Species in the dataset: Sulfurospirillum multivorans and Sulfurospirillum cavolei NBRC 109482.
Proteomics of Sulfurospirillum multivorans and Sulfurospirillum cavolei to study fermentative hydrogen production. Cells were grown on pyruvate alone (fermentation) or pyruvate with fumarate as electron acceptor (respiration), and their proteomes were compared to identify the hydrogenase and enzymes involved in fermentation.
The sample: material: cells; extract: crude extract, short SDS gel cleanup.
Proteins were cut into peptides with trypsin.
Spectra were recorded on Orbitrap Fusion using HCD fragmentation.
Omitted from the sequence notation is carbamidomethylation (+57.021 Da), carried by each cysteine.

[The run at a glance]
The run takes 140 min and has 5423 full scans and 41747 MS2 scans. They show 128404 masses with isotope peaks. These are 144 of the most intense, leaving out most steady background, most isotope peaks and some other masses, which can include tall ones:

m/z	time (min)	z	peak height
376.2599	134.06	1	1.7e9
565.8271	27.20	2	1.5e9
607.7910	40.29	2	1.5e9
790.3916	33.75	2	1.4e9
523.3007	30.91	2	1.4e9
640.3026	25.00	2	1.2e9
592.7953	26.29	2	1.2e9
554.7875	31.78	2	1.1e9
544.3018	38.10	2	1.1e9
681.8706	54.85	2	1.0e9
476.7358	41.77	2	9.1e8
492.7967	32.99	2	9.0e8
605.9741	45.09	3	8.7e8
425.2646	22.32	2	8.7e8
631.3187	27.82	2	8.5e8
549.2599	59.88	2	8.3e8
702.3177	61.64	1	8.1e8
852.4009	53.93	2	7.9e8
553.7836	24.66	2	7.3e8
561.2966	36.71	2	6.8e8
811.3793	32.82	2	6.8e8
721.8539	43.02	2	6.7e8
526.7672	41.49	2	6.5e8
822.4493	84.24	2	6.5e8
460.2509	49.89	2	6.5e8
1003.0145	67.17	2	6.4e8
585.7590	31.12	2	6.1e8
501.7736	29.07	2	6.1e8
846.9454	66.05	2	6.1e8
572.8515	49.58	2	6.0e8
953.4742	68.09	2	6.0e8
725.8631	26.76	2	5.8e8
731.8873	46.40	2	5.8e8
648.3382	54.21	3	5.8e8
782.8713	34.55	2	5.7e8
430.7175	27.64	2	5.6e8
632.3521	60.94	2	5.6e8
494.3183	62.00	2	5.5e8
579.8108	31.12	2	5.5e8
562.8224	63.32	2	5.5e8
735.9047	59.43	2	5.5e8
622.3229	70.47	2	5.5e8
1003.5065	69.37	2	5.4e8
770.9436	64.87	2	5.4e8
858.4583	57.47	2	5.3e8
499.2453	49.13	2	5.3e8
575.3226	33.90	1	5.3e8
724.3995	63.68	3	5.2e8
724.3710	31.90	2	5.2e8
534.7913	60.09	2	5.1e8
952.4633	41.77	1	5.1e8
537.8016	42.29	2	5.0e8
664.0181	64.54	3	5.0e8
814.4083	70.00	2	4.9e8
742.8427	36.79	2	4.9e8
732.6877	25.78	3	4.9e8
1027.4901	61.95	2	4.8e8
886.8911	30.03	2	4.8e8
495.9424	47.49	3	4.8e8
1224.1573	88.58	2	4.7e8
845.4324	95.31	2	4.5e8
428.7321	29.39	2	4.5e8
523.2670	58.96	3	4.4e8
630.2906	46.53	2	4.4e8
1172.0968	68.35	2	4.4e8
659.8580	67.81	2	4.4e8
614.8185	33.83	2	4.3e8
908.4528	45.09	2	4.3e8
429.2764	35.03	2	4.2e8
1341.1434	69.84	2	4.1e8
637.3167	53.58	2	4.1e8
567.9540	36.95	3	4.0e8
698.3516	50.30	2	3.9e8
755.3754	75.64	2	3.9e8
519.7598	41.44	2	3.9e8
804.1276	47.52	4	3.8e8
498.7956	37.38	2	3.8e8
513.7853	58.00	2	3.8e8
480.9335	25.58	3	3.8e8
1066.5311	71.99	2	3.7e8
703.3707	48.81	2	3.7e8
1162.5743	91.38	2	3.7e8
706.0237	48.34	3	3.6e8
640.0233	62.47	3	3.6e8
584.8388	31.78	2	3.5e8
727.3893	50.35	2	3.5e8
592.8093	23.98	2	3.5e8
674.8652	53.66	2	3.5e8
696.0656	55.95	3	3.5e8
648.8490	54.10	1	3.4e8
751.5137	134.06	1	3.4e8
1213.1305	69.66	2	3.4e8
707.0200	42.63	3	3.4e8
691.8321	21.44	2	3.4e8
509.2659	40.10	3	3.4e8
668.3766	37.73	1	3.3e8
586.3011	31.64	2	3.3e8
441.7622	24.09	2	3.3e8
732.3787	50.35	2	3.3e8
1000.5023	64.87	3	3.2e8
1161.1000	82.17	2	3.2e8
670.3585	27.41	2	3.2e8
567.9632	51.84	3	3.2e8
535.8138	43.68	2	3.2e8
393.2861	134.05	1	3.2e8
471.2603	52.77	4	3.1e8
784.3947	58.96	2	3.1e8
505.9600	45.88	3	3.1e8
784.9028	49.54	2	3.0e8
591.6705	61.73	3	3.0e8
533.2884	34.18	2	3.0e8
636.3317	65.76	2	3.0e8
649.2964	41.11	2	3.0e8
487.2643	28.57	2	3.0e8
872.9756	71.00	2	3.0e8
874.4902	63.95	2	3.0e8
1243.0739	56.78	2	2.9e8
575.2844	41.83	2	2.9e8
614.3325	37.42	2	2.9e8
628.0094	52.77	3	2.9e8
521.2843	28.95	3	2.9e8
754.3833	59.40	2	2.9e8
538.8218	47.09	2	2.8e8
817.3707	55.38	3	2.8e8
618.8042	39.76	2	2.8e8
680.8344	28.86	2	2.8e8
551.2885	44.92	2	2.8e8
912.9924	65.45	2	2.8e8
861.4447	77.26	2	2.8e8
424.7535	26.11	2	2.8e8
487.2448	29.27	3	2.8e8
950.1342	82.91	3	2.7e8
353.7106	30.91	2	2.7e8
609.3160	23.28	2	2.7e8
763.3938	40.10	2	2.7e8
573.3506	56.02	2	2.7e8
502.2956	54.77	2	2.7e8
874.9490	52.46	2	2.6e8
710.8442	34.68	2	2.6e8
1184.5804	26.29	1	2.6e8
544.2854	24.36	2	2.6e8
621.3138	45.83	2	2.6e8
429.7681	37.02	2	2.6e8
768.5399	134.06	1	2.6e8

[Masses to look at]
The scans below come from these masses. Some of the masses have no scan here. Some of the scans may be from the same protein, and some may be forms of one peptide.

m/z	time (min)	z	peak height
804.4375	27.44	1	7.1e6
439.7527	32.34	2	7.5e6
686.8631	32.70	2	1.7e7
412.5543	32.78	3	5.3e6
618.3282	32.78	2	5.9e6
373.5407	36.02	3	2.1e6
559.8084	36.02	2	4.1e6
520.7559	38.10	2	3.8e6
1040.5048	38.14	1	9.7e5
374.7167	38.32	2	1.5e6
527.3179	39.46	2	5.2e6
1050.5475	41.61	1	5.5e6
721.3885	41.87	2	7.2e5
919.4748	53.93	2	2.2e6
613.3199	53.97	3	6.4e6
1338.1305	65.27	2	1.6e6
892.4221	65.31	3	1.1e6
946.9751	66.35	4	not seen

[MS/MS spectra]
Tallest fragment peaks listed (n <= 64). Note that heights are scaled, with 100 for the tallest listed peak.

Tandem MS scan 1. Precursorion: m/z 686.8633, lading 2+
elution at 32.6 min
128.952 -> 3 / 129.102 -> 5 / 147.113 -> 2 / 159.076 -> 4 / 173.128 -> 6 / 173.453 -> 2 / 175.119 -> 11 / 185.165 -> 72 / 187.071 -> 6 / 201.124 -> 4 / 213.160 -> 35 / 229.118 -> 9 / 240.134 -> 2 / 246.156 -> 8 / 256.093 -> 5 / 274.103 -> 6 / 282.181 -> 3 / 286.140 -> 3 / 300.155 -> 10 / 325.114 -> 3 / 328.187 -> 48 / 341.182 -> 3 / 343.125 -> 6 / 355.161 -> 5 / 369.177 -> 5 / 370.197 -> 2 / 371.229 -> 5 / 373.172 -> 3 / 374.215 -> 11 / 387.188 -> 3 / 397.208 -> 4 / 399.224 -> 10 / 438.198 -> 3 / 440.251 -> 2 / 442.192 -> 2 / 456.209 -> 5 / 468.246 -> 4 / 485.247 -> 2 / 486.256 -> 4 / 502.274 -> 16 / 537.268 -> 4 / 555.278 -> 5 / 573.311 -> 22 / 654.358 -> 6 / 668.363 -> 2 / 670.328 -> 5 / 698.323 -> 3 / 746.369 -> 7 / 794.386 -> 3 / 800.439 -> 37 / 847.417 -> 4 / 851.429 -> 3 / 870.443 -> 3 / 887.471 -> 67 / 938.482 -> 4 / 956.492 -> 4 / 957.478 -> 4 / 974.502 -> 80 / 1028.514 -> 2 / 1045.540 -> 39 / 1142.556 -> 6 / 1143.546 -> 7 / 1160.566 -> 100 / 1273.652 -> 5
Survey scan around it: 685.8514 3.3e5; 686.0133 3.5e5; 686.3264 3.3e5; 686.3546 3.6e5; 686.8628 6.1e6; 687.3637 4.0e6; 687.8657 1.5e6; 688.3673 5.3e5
Candidates: {"VLDASSINAQQAR": "very strong"}
Protein: DNA topoisomerase 1 (top1, A0AA86AP95)
Annotation:
m/z 159.076: int AS
m/z 173.128: int SI-CO
m/z 175.119: y1
m/z 185.165: a2
m/z 187.071: int DA
m/z 201.124: int SI
m/z 213.160: b2
m/z 229.118: int LD
m/z 246.156: y2
m/z 256.093: int DAS-H2O
m/z 274.103: int DAS
m/z 300.155: int LDA
m/z 328.187: b3
m/z 371.229: a4
m/z 374.215: y3
m/z 387.188: int LDAS
m/z 399.224: b4
m/z 468.246: b5-H2O
m/z 485.247: y4-NH3
m/z 486.256: b5
m/z 502.274: y4
m/z 555.278: b6-H2O
m/z 573.311: y5
m/z 668.363: b7-H2O
m/z 670.328: y6-NH3
m/z 800.439: y7
m/z 870.443: y8-NH3
m/z 887.471: y8
m/z 956.492: y9-H2O
m/z 957.478: y9-NH3
m/z 974.502: y9
m/z 1028.514: y10-NH3
m/z 1045.540: y10
m/z 1142.556: y11-H2O
m/z 1143.546: y11-NH3
m/z 1160.566: y11
m/z 1273.652: y12

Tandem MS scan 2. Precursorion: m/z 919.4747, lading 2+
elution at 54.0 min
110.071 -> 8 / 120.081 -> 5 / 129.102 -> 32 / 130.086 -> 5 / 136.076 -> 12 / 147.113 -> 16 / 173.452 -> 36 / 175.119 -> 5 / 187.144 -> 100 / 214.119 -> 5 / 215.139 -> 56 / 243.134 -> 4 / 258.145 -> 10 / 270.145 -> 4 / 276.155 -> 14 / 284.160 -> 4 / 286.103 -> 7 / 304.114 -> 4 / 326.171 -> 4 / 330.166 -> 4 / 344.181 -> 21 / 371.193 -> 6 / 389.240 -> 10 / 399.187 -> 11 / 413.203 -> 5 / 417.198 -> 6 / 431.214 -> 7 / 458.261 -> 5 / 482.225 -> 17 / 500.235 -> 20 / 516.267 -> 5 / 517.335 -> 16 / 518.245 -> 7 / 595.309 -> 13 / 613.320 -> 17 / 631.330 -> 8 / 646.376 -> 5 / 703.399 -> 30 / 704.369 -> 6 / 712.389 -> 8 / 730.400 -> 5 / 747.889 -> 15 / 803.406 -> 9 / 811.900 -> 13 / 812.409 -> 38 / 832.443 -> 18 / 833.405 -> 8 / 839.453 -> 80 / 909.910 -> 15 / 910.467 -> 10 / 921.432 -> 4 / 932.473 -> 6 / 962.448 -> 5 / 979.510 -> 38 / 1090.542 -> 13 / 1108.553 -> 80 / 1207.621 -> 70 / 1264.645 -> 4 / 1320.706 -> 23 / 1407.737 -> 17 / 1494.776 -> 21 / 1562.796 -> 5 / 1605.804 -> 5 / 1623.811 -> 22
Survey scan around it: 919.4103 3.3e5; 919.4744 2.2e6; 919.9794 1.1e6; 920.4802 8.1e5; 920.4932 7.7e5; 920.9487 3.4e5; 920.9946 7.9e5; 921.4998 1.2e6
Candidates: {"TIESSLVEFEGEKIEK": "very strong"}
Protein: DNA topoisomerase 1 (top1, A0AA86AP95)
Annotation:
m/z 120.081: imm. F
m/z 129.102: y1-H2O
m/z 130.086: y1-NH3
m/z 147.113: y1
m/z 187.144: a2
m/z 215.139: b2
m/z 243.134: int IE
m/z 258.145: y2-H2O
m/z 276.155: y2
m/z 286.103: int ESS-H2O
m/z 304.114: int ESS
m/z 326.171: b3-H2O
m/z 330.166: int IES
m/z 344.181: b3
m/z 389.240: y3
m/z 413.203: b4-H2O
m/z 417.198: int IESS
m/z 431.214: b4
m/z 500.235: b5-H2O
m/z 517.335: y4
m/z 518.245: b5
m/z 595.309: y10-H2O++
m/z 613.320: b6-H2O
m/z 631.330: b6
m/z 646.376: y5
m/z 703.399: y6
m/z 704.369: y12++
m/z 712.389: b7-H2O
m/z 730.400: b7
m/z 747.889: y13++
m/z 803.406: y14-H2O++
m/z 812.409: y14++
m/z 832.443: y7
m/z 910.467: parent-H2O++
m/z 979.510: y8
m/z 1090.542: y9-H2O
m/z 1108.553: y9
m/z 1207.621: y10
m/z 1320.706: y11
m/z 1407.737: y12
m/z 1494.776: y13
m/z 1562.796: b14
m/z 1605.804: y14-H2O
m/z 1623.811: y14

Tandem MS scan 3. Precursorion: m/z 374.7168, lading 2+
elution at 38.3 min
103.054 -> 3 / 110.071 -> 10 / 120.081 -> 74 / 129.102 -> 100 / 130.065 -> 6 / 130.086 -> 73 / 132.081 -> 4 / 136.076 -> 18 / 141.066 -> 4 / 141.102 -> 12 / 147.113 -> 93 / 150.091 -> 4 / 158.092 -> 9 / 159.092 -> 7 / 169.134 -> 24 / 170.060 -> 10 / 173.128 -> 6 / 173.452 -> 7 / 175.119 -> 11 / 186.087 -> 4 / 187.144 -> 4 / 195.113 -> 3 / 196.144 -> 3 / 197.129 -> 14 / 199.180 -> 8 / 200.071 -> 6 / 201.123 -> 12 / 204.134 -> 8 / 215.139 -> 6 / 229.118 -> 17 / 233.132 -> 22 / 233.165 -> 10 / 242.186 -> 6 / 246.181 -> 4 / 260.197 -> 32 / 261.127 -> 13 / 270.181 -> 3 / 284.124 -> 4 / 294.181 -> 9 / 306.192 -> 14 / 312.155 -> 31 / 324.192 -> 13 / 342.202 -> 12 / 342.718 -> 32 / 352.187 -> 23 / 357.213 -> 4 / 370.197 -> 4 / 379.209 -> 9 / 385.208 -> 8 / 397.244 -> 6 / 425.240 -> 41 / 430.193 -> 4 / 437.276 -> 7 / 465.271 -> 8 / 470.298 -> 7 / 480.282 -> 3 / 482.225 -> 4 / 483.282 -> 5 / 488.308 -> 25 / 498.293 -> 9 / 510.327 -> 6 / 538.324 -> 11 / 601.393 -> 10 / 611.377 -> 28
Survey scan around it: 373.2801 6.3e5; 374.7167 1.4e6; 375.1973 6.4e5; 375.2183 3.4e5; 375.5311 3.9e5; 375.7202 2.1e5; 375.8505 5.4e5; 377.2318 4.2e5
Candidates: no peptide assigned

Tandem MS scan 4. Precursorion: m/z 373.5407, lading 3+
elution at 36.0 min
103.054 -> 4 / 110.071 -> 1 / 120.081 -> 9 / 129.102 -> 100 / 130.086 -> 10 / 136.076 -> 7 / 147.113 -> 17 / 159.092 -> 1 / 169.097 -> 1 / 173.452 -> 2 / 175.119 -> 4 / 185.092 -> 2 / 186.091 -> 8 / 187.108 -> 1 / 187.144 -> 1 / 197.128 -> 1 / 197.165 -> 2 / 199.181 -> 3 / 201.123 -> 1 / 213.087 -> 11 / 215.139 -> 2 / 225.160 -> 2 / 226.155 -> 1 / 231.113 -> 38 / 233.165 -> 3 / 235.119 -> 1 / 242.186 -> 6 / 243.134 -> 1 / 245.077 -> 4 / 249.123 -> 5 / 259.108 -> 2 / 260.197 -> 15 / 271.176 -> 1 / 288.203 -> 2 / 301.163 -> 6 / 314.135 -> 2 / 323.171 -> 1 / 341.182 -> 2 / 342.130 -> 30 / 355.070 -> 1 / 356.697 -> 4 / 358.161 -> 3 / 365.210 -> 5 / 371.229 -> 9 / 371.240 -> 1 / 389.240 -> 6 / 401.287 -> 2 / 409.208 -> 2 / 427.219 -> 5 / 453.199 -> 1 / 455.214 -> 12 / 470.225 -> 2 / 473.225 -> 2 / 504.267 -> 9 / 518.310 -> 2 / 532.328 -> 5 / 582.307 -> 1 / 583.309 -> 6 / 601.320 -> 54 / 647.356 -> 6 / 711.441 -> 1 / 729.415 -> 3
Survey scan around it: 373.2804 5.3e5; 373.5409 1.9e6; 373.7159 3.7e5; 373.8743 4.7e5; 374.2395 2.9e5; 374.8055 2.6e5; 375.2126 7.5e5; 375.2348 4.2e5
Candidates: {"EFLKPDELK": "very strong"}
Protein: DNA topoisomerase 1 (top1, A0AA86AP95)
Annotation:
m/z 120.081: imm. F
m/z 129.102: y1-H2O
m/z 130.086: y1-NH3
m/z 147.113: y1
m/z 242.186: y2-H2O
m/z 249.123: a2
m/z 259.108: b2-H2O
m/z 260.197: y2
m/z 301.163: y5++
m/z 341.182: int KPD
m/z 342.130: int PDE
m/z 356.697: y6-NH3++
m/z 358.161: int DEL
m/z 365.210: y6++
m/z 371.229: y3-H2O
m/z 389.240: y3
m/z 455.214: int PDEL
m/z 470.225: int KPDE
m/z 504.267: y4
m/z 583.309: y5-H2O
m/z 601.320: y5
m/z 729.415: y6

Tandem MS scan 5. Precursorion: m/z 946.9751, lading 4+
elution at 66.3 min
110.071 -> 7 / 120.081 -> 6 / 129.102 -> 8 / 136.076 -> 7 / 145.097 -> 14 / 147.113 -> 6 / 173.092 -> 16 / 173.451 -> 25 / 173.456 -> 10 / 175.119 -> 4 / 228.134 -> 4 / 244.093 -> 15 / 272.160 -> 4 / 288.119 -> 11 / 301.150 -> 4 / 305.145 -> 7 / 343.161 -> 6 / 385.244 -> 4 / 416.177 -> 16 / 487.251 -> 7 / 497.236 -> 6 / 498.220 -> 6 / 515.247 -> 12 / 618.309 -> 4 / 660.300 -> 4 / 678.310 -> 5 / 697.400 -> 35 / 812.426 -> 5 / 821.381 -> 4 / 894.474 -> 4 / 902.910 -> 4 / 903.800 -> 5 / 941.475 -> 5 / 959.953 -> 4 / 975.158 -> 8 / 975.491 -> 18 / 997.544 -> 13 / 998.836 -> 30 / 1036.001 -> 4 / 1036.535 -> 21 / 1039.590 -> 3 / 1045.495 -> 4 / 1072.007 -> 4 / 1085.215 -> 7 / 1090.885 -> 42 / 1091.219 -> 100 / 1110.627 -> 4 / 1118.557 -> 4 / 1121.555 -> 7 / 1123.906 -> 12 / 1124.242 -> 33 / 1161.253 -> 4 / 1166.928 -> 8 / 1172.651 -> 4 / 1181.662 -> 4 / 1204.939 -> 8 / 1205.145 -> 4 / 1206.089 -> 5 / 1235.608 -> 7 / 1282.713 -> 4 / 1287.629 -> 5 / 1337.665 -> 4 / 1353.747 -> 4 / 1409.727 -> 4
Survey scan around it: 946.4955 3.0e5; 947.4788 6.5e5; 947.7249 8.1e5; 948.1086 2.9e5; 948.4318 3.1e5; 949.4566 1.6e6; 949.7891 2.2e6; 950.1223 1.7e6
Candidates: {"TADQVYIATDEDREGEAIGFHIATAIGKDPQSLPR": "strong"}
Protein: DNA topoisomerase 1 (top1, A0AA86AP95)
Annotation:
m/z 110.071: imm. H
m/z 120.081: imm. F
m/z 136.076: imm. Y
m/z 145.097: a2
m/z 173.092: b2
m/z 175.119: y1
m/z 228.134: y4-NH3++
m/z 244.093: int DQ
m/z 288.119: b3
m/z 301.150: int GKD
m/z 343.161: int DQV
m/z 416.177: b4
m/z 487.251: a5
m/z 497.236: b5-H2O
m/z 498.220: b5-NH3
m/z 515.247: b5
m/z 660.300: b6-H2O
m/z 678.310: b6
m/z 697.400: y6
m/z 812.426: y7
m/z 941.475: y26+++
m/z 975.158: y27+++
m/z 975.491: y27+++ M+1
m/z 997.544: y9
m/z 998.836: y28+++
m/z 1036.535: y29+++
m/z 1090.885: y30+++
m/z 1091.219: y30+++ M+1
m/z 1110.627: y10
m/z 1123.906: y31+++
m/z 1124.242: y31+++ M+1
m/z 1181.662: y11
m/z 1204.939: y33+++
m/z 1282.713: y12
m/z 1353.747: y13

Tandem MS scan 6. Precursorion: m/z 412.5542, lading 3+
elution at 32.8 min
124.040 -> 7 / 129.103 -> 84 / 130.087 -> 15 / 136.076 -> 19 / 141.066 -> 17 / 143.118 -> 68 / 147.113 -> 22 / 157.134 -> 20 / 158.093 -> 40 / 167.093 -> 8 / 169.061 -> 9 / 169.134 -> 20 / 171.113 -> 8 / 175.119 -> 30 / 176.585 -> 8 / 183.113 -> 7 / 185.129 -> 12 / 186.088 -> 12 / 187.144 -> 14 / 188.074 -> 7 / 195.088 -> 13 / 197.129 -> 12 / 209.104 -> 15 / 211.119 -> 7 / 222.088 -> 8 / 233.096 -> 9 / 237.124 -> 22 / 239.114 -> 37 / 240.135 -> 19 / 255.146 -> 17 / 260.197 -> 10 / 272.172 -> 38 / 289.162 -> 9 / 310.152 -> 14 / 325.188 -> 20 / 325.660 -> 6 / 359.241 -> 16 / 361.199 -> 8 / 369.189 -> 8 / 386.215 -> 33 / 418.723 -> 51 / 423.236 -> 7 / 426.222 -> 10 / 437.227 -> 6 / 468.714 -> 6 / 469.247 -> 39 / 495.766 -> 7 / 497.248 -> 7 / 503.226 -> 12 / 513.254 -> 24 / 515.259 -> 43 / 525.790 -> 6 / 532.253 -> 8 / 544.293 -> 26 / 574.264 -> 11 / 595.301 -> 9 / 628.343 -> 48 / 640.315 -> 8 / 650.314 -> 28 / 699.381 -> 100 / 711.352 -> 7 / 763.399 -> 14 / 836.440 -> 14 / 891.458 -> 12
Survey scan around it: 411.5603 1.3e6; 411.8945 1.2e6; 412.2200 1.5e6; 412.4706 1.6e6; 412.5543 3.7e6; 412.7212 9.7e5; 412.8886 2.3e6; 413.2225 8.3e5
Candidates: {"NAITHALENPR": "very strong"}
Protein: DNA topoisomerase 1 (top1, A0AA86AP95)
Annotation:
m/z 157.134: int AI-CO
m/z 158.093: a2
m/z 169.061: b2-NH3
m/z 175.119: y1
m/z 185.129: int AI
m/z 186.088: b2
m/z 209.104: int HA
m/z 211.119: int TH-CO
m/z 239.114: int TH
m/z 255.146: y2-NH3
m/z 272.172: y2
m/z 310.152: int THA
m/z 369.189: y3-NH3
m/z 386.215: y3
m/z 418.723: y7++
m/z 423.236: int AITH
m/z 469.247: y8++
m/z 497.248: y4-H2O
m/z 515.259: y4
m/z 525.790: y9++
m/z 628.343: y5
m/z 699.381: y6
m/z 836.440: y7

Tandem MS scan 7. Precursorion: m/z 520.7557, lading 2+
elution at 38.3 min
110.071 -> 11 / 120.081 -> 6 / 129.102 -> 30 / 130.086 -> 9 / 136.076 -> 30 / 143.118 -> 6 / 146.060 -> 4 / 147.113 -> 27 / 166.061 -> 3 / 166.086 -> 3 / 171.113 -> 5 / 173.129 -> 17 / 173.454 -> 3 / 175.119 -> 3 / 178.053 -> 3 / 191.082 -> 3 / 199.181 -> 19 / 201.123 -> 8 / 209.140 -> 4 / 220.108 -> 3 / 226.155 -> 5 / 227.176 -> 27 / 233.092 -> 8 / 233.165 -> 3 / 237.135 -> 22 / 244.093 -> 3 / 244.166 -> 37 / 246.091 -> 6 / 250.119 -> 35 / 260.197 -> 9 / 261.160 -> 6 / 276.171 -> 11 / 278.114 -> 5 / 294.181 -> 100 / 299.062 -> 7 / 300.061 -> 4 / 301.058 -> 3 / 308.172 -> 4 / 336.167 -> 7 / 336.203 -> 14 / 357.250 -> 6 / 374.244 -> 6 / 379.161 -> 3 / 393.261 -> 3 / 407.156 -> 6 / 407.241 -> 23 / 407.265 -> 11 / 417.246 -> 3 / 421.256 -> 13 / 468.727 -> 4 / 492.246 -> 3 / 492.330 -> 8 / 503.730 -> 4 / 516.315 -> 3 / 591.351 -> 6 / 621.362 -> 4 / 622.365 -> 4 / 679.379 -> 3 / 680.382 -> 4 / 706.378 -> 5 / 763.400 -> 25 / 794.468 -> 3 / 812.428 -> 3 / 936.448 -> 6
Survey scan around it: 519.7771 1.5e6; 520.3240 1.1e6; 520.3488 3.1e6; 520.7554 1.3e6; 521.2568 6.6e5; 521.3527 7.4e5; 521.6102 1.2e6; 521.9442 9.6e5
Candidates: {"NYGDAYLPK": "very strong"}
Protein: DNA topoisomerase 1 (top1, A0AA86AP95)
Annotation:
m/z 129.102: y1-H2O
m/z 130.086: y1-NH3
m/z 136.076: imm. Y
m/z 147.113: y1
m/z 226.155: y2-H2O
m/z 244.093: int GDA
m/z 244.166: y2
m/z 250.119: a2
m/z 278.114: b2
m/z 357.250: y3
m/z 407.156: int YGDA
m/z 591.351: y5
m/z 706.378: y6
m/z 763.400: y7

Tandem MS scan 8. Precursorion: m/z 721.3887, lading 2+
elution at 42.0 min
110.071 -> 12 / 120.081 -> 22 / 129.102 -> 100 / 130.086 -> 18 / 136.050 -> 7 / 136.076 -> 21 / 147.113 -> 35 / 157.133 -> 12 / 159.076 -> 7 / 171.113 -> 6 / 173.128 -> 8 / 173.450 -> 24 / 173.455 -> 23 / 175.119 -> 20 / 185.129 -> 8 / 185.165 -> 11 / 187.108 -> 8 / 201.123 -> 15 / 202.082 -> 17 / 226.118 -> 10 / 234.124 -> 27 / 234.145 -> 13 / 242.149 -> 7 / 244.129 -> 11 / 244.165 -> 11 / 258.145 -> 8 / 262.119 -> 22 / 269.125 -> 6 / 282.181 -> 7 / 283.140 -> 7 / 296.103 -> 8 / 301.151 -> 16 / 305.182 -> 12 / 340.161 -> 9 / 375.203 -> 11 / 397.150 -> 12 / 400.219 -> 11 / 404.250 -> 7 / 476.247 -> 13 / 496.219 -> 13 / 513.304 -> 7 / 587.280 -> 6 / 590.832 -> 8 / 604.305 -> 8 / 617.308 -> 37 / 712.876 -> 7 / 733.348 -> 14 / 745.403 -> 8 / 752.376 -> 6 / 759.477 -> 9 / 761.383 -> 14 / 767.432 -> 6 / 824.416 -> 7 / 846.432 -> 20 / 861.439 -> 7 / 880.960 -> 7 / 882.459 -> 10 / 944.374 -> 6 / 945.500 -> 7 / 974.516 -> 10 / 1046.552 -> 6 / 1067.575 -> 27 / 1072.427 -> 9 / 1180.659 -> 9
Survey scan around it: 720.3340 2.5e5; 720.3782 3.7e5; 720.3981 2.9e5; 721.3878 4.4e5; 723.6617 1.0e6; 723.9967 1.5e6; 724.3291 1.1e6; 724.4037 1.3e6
Candidates: {"NFLGKDYTVVASK": "very strong"}
Protein: DNA topoisomerase 1 (top1, A0AA86AP95)
Annotation:
m/z 120.081: imm. F
m/z 129.102: y1-H2O
m/z 130.086: y1-NH3
m/z 136.076: imm. Y
m/z 147.113: y1
m/z 234.124: a2
m/z 234.145: y2
m/z 258.145: int VAS
m/z 262.119: b2
m/z 301.151: int GKD
m/z 305.182: y3
m/z 375.203: b3
m/z 404.250: y4
m/z 590.832: y11++
m/z 712.876: parent-NH3++
m/z 767.432: y7
m/z 882.459: y8
m/z 1067.575: y10
m/z 1180.659: y11
Probable co-eluting peptide: VGDKIQSAESGLDIKPGNAMK, charge 3, m/z 720.04; its peaks: b4 400.219, b5 513.304, y6 617.308, y7 745.403

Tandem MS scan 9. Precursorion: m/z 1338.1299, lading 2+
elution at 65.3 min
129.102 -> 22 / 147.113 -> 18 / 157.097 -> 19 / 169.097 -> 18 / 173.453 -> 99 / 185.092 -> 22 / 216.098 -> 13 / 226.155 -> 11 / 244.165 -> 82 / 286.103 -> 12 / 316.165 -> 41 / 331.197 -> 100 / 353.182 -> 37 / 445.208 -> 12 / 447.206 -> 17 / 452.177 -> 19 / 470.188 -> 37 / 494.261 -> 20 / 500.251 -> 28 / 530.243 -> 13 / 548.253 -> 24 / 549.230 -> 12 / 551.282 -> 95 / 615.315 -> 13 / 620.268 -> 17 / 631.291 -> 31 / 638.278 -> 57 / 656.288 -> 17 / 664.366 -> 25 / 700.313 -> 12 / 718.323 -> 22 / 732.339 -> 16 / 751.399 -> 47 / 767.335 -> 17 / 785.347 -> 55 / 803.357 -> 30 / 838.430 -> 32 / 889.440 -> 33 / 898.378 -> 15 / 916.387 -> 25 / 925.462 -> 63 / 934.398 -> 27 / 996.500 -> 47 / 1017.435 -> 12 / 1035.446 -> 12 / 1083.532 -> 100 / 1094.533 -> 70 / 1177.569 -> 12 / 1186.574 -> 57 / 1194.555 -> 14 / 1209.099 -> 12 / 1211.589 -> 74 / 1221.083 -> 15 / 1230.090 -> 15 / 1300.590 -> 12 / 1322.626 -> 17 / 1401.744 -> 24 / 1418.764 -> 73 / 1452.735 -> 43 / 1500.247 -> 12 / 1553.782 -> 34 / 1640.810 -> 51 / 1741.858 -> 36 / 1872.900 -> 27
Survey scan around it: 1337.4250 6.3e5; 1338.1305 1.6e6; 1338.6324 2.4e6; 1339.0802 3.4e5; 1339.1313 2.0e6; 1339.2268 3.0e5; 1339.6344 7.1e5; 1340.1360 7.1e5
Candidates: {"ESSPSPAFMTSTLQQSASSSLGYSPK": "very strong"}
Protein: DNA topoisomerase 1 (top1, A0AA86AP95)
Annotation:
m/z 129.102: y1-H2O
m/z 147.113: y1
m/z 157.097: int SP-CO
m/z 169.097: int PA
m/z 185.092: int SP
m/z 216.098: int QS
m/z 226.155: y2-H2O
m/z 244.165: y2
m/z 286.103: b3-H2O
m/z 316.165: int PAF
m/z 331.197: y3
m/z 353.182: int PSPA
m/z 447.206: int PAFM
m/z 470.188: b5-H2O
m/z 494.261: y4
m/z 500.251: int PSPAF
m/z 548.253: int PAFMT
m/z 551.282: y5
m/z 631.291: int PSPAFM
m/z 638.278: b7-H2O
m/z 656.288: b7
m/z 664.366: y6
m/z 751.399: y7
m/z 785.347: b8-H2O
m/z 803.357: b8
m/z 838.430: y8
m/z 916.387: b9-H2O
m/z 925.462: y9
m/z 934.398: b9
m/z 996.500: y10
m/z 1017.435: b10-H2O
m/z 1035.446: b10
m/z 1083.532: y11
m/z 1094.533: y21++
m/z 1177.569: y23-H2O++
m/z 1186.574: y23++
m/z 1194.555: y12-NH3
m/z 1211.589: y12
m/z 1221.083: y24-H2O++
m/z 1230.090: y24++
m/z 1322.626: y13-NH3
m/z 1452.735: y14
m/z 1553.782: y15
m/z 1640.810: y16
m/z 1741.858: y17
m/z 1872.900: y18

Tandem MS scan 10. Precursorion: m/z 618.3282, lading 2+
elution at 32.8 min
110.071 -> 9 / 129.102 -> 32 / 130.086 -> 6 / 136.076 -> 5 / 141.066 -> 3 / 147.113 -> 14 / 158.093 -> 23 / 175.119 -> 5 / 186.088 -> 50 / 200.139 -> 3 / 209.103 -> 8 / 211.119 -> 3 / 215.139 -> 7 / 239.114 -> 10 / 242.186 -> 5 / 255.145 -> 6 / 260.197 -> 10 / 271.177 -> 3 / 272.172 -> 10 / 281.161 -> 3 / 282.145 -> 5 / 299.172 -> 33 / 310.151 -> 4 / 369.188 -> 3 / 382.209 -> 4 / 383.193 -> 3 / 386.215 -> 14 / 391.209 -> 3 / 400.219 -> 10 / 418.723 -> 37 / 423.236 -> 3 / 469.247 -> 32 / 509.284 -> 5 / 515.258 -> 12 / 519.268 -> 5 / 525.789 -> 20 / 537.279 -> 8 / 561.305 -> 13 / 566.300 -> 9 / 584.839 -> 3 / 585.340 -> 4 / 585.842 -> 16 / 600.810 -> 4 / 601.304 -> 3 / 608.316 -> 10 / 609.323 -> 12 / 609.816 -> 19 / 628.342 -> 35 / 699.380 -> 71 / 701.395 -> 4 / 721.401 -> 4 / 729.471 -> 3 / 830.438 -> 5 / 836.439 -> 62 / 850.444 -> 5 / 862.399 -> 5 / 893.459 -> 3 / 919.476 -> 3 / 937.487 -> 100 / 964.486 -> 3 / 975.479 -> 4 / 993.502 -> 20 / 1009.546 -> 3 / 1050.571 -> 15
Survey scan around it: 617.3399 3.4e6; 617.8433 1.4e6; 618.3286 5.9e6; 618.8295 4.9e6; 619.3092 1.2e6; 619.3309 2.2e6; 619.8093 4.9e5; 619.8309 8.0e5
The same neutral mass as scan 6, in a different charge state and at about the same time. Shared peaks include that scan's y3, y4, y5, y6, y7, y7++, y8++ and y9++.
Candidates: {"NAITHALENPR": "very strong"}
Protein: DNA topoisomerase 1 (top1, A0AA86AP95)
Annotation:
m/z 110.071: imm. H
m/z 158.093: a2
m/z 175.119: y1
m/z 186.088: b2
m/z 209.103: int HA
m/z 211.119: int TH-CO
m/z 215.139: int IT
m/z 239.114: int TH
m/z 255.145: y2-NH3
m/z 271.177: a3
m/z 272.172: y2
m/z 281.161: b3-H2O
m/z 282.145: b3-NH3
m/z 299.172: b3
m/z 310.151: int THA
m/z 369.188: y3-NH3
m/z 382.209: b4-H2O
m/z 383.193: b4-NH3
m/z 386.215: y3
m/z 400.219: b4
m/z 418.723: y7++
m/z 423.236: int AITH
m/z 469.247: y8++
m/z 509.284: a5
m/z 515.258: y4
m/z 519.268: b5-H2O
m/z 525.789: y9++
m/z 537.279: b5
m/z 561.305: y10++
m/z 608.316: b6
m/z 609.323: parent-H2O++
m/z 609.816: parent-NH3++
m/z 628.342: y5
m/z 699.380: y6
m/z 721.401: b7
m/z 836.439: y7
m/z 850.444: b8
m/z 919.476: y8-H2O
m/z 937.487: y8
m/z 964.486: b9
m/z 1050.571: y9

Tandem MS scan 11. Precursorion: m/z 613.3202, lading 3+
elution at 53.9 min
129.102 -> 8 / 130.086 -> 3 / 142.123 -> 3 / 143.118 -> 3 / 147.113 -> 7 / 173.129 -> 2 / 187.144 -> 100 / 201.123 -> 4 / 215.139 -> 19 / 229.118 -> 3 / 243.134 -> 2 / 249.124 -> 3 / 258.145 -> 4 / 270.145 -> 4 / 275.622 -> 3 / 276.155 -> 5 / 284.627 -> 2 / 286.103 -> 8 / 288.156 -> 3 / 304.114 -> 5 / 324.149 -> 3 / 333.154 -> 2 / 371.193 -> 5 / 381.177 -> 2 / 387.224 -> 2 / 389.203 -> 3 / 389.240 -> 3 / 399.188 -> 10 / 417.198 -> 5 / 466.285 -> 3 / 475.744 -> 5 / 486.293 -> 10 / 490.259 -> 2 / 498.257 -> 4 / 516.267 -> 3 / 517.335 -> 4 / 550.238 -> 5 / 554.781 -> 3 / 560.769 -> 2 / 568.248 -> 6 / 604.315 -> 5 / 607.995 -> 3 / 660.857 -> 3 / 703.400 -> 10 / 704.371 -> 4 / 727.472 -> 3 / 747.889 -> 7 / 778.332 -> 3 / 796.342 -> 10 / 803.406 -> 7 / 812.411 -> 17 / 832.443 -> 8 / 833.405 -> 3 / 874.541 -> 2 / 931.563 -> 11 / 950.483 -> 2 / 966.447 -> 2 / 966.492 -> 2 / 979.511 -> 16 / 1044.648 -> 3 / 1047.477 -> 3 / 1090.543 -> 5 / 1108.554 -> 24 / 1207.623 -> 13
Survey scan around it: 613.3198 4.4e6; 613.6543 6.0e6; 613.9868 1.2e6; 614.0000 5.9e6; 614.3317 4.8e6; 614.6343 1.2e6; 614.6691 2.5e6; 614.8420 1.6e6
The same neutral mass as scan 2, at another charge and at about the same time. The peaks in common include scan 2's y6, y7, y8, y9, y10, y12++, y13++ and y14++.
Candidates: {"TIESSLVEFEGEKIEK": "very strong"}
Protein: DNA topoisomerase 1 (top1, A0AA86AP95)
Annotation:
m/z 129.102: y1-H2O
m/z 130.086: y1-NH3
m/z 147.113: y1
m/z 173.129: int SL-CO
m/z 187.144: a2
m/z 201.123: int SL
m/z 215.139: b2
m/z 229.118: int VE
m/z 243.134: int IE
m/z 258.145: y2-H2O
m/z 270.145: int SSL-H2O
m/z 276.155: y2
m/z 286.103: int ESS-H2O
m/z 288.156: int SSL
m/z 304.114: int ESS
m/z 387.224: int SSLV
m/z 389.240: y3
m/z 417.198: int IESS
m/z 490.259: y8++
m/z 517.335: y4
m/z 554.781: y9++
m/z 604.315: y10++
m/z 660.857: y11++
m/z 703.400: y6
m/z 704.371: y12++
m/z 747.889: y13++
m/z 803.406: y14-H2O++
m/z 812.411: y14++
m/z 832.443: y7
m/z 979.511: y8
m/z 1090.543: y9-H2O
m/z 1108.554: y9
m/z 1207.623: y10

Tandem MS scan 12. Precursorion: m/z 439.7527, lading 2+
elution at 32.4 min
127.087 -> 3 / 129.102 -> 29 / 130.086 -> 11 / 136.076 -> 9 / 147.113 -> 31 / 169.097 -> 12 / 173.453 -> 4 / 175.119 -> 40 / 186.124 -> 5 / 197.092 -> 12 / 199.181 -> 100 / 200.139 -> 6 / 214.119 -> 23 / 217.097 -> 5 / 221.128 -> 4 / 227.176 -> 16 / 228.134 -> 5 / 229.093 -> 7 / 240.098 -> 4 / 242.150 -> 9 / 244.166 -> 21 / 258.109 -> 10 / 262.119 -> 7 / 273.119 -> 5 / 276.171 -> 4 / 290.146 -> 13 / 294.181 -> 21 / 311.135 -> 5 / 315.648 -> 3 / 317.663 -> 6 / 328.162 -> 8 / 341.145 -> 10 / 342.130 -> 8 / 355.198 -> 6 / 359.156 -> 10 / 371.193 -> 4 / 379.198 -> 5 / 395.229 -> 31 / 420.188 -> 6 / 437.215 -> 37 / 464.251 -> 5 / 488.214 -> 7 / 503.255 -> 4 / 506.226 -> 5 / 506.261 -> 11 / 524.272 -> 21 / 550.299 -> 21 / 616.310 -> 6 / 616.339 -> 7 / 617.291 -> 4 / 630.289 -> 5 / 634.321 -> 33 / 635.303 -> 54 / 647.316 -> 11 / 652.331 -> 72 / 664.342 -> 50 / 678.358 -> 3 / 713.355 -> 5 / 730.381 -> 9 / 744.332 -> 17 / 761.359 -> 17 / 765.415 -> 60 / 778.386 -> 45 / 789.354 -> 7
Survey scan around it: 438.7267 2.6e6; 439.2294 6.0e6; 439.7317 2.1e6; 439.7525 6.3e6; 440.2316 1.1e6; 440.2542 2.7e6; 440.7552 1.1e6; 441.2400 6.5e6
Candidates: {"LLQETFK": "very strong"}
Protein: DNA topoisomerase 1 (top1, A0AA86AP95)
Annotation:
m/z 129.102: y1-H2O
m/z 130.086: y1-NH3
m/z 147.113: y1
m/z 199.181: a2
m/z 227.176: b2
m/z 240.098: int QE-H2O
m/z 242.150: int LQ
m/z 258.109: int QE
m/z 276.171: y2-H2O
m/z 294.181: y2
m/z 317.663: y5-H2O++
m/z 341.145: int QET-H2O
m/z 359.156: int QET
m/z 371.193: int LQE
m/z 395.229: y3
m/z 506.226: int QETF
m/z 506.261: y4-H2O
m/z 524.272: y4
m/z 634.321: y5-H2O
m/z 635.303: y5-NH3
m/z 652.331: y5
m/z 765.415: y6
Probable co-eluting peptide: VNNLFDR, charge 2, m/z 439.23; its peaks: y1 175.119, b2 214.119, y2 290.146, b3 328.162, y3 437.215, y4 550.299, y5 664.342, y6 778.386

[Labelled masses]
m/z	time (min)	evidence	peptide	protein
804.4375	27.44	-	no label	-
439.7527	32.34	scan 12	LLQETFK	top1
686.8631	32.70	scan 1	VLDASSINAQQAR	top1
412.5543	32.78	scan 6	NAITHALENPR	top1
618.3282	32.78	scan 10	NAITHALENPR	top1
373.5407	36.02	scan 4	EFLKPDELK	top1
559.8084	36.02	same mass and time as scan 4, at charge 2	EFLKPDELK	top1
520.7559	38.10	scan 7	NYGDAYLPK	top1
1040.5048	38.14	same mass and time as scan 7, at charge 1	NYGDAYLPK	top1
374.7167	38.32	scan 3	no label	-
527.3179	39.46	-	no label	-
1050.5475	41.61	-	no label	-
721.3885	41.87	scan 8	NFLGKDYTVVASK	top1
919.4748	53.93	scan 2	TIESSLVEFEGEKIEK	top1
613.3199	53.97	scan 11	TIESSLVEFEGEKIEK	top1
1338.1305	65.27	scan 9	ESSPSPAFMTSTLQQSASSSLGYSPK	top1
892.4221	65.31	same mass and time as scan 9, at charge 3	ESSPSPAFMTSTLQQSASSSLGYSPK	top1
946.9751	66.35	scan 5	TADQVYIATDEDREGEAIGFHIATAIGKDPQSLPR	top1

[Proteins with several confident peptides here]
- Scans 1, 2, 4, 5, 6, 7, 8, 9, 10, 11 and 12: 9 peptides of DNA topoisomerase 1 (top1, A0AA86AP95). These scans cover residues 18-30, 73-107, 116-139, 200-215, 231-237, 247-272, 320-328 and 361-369 of its 690 residues.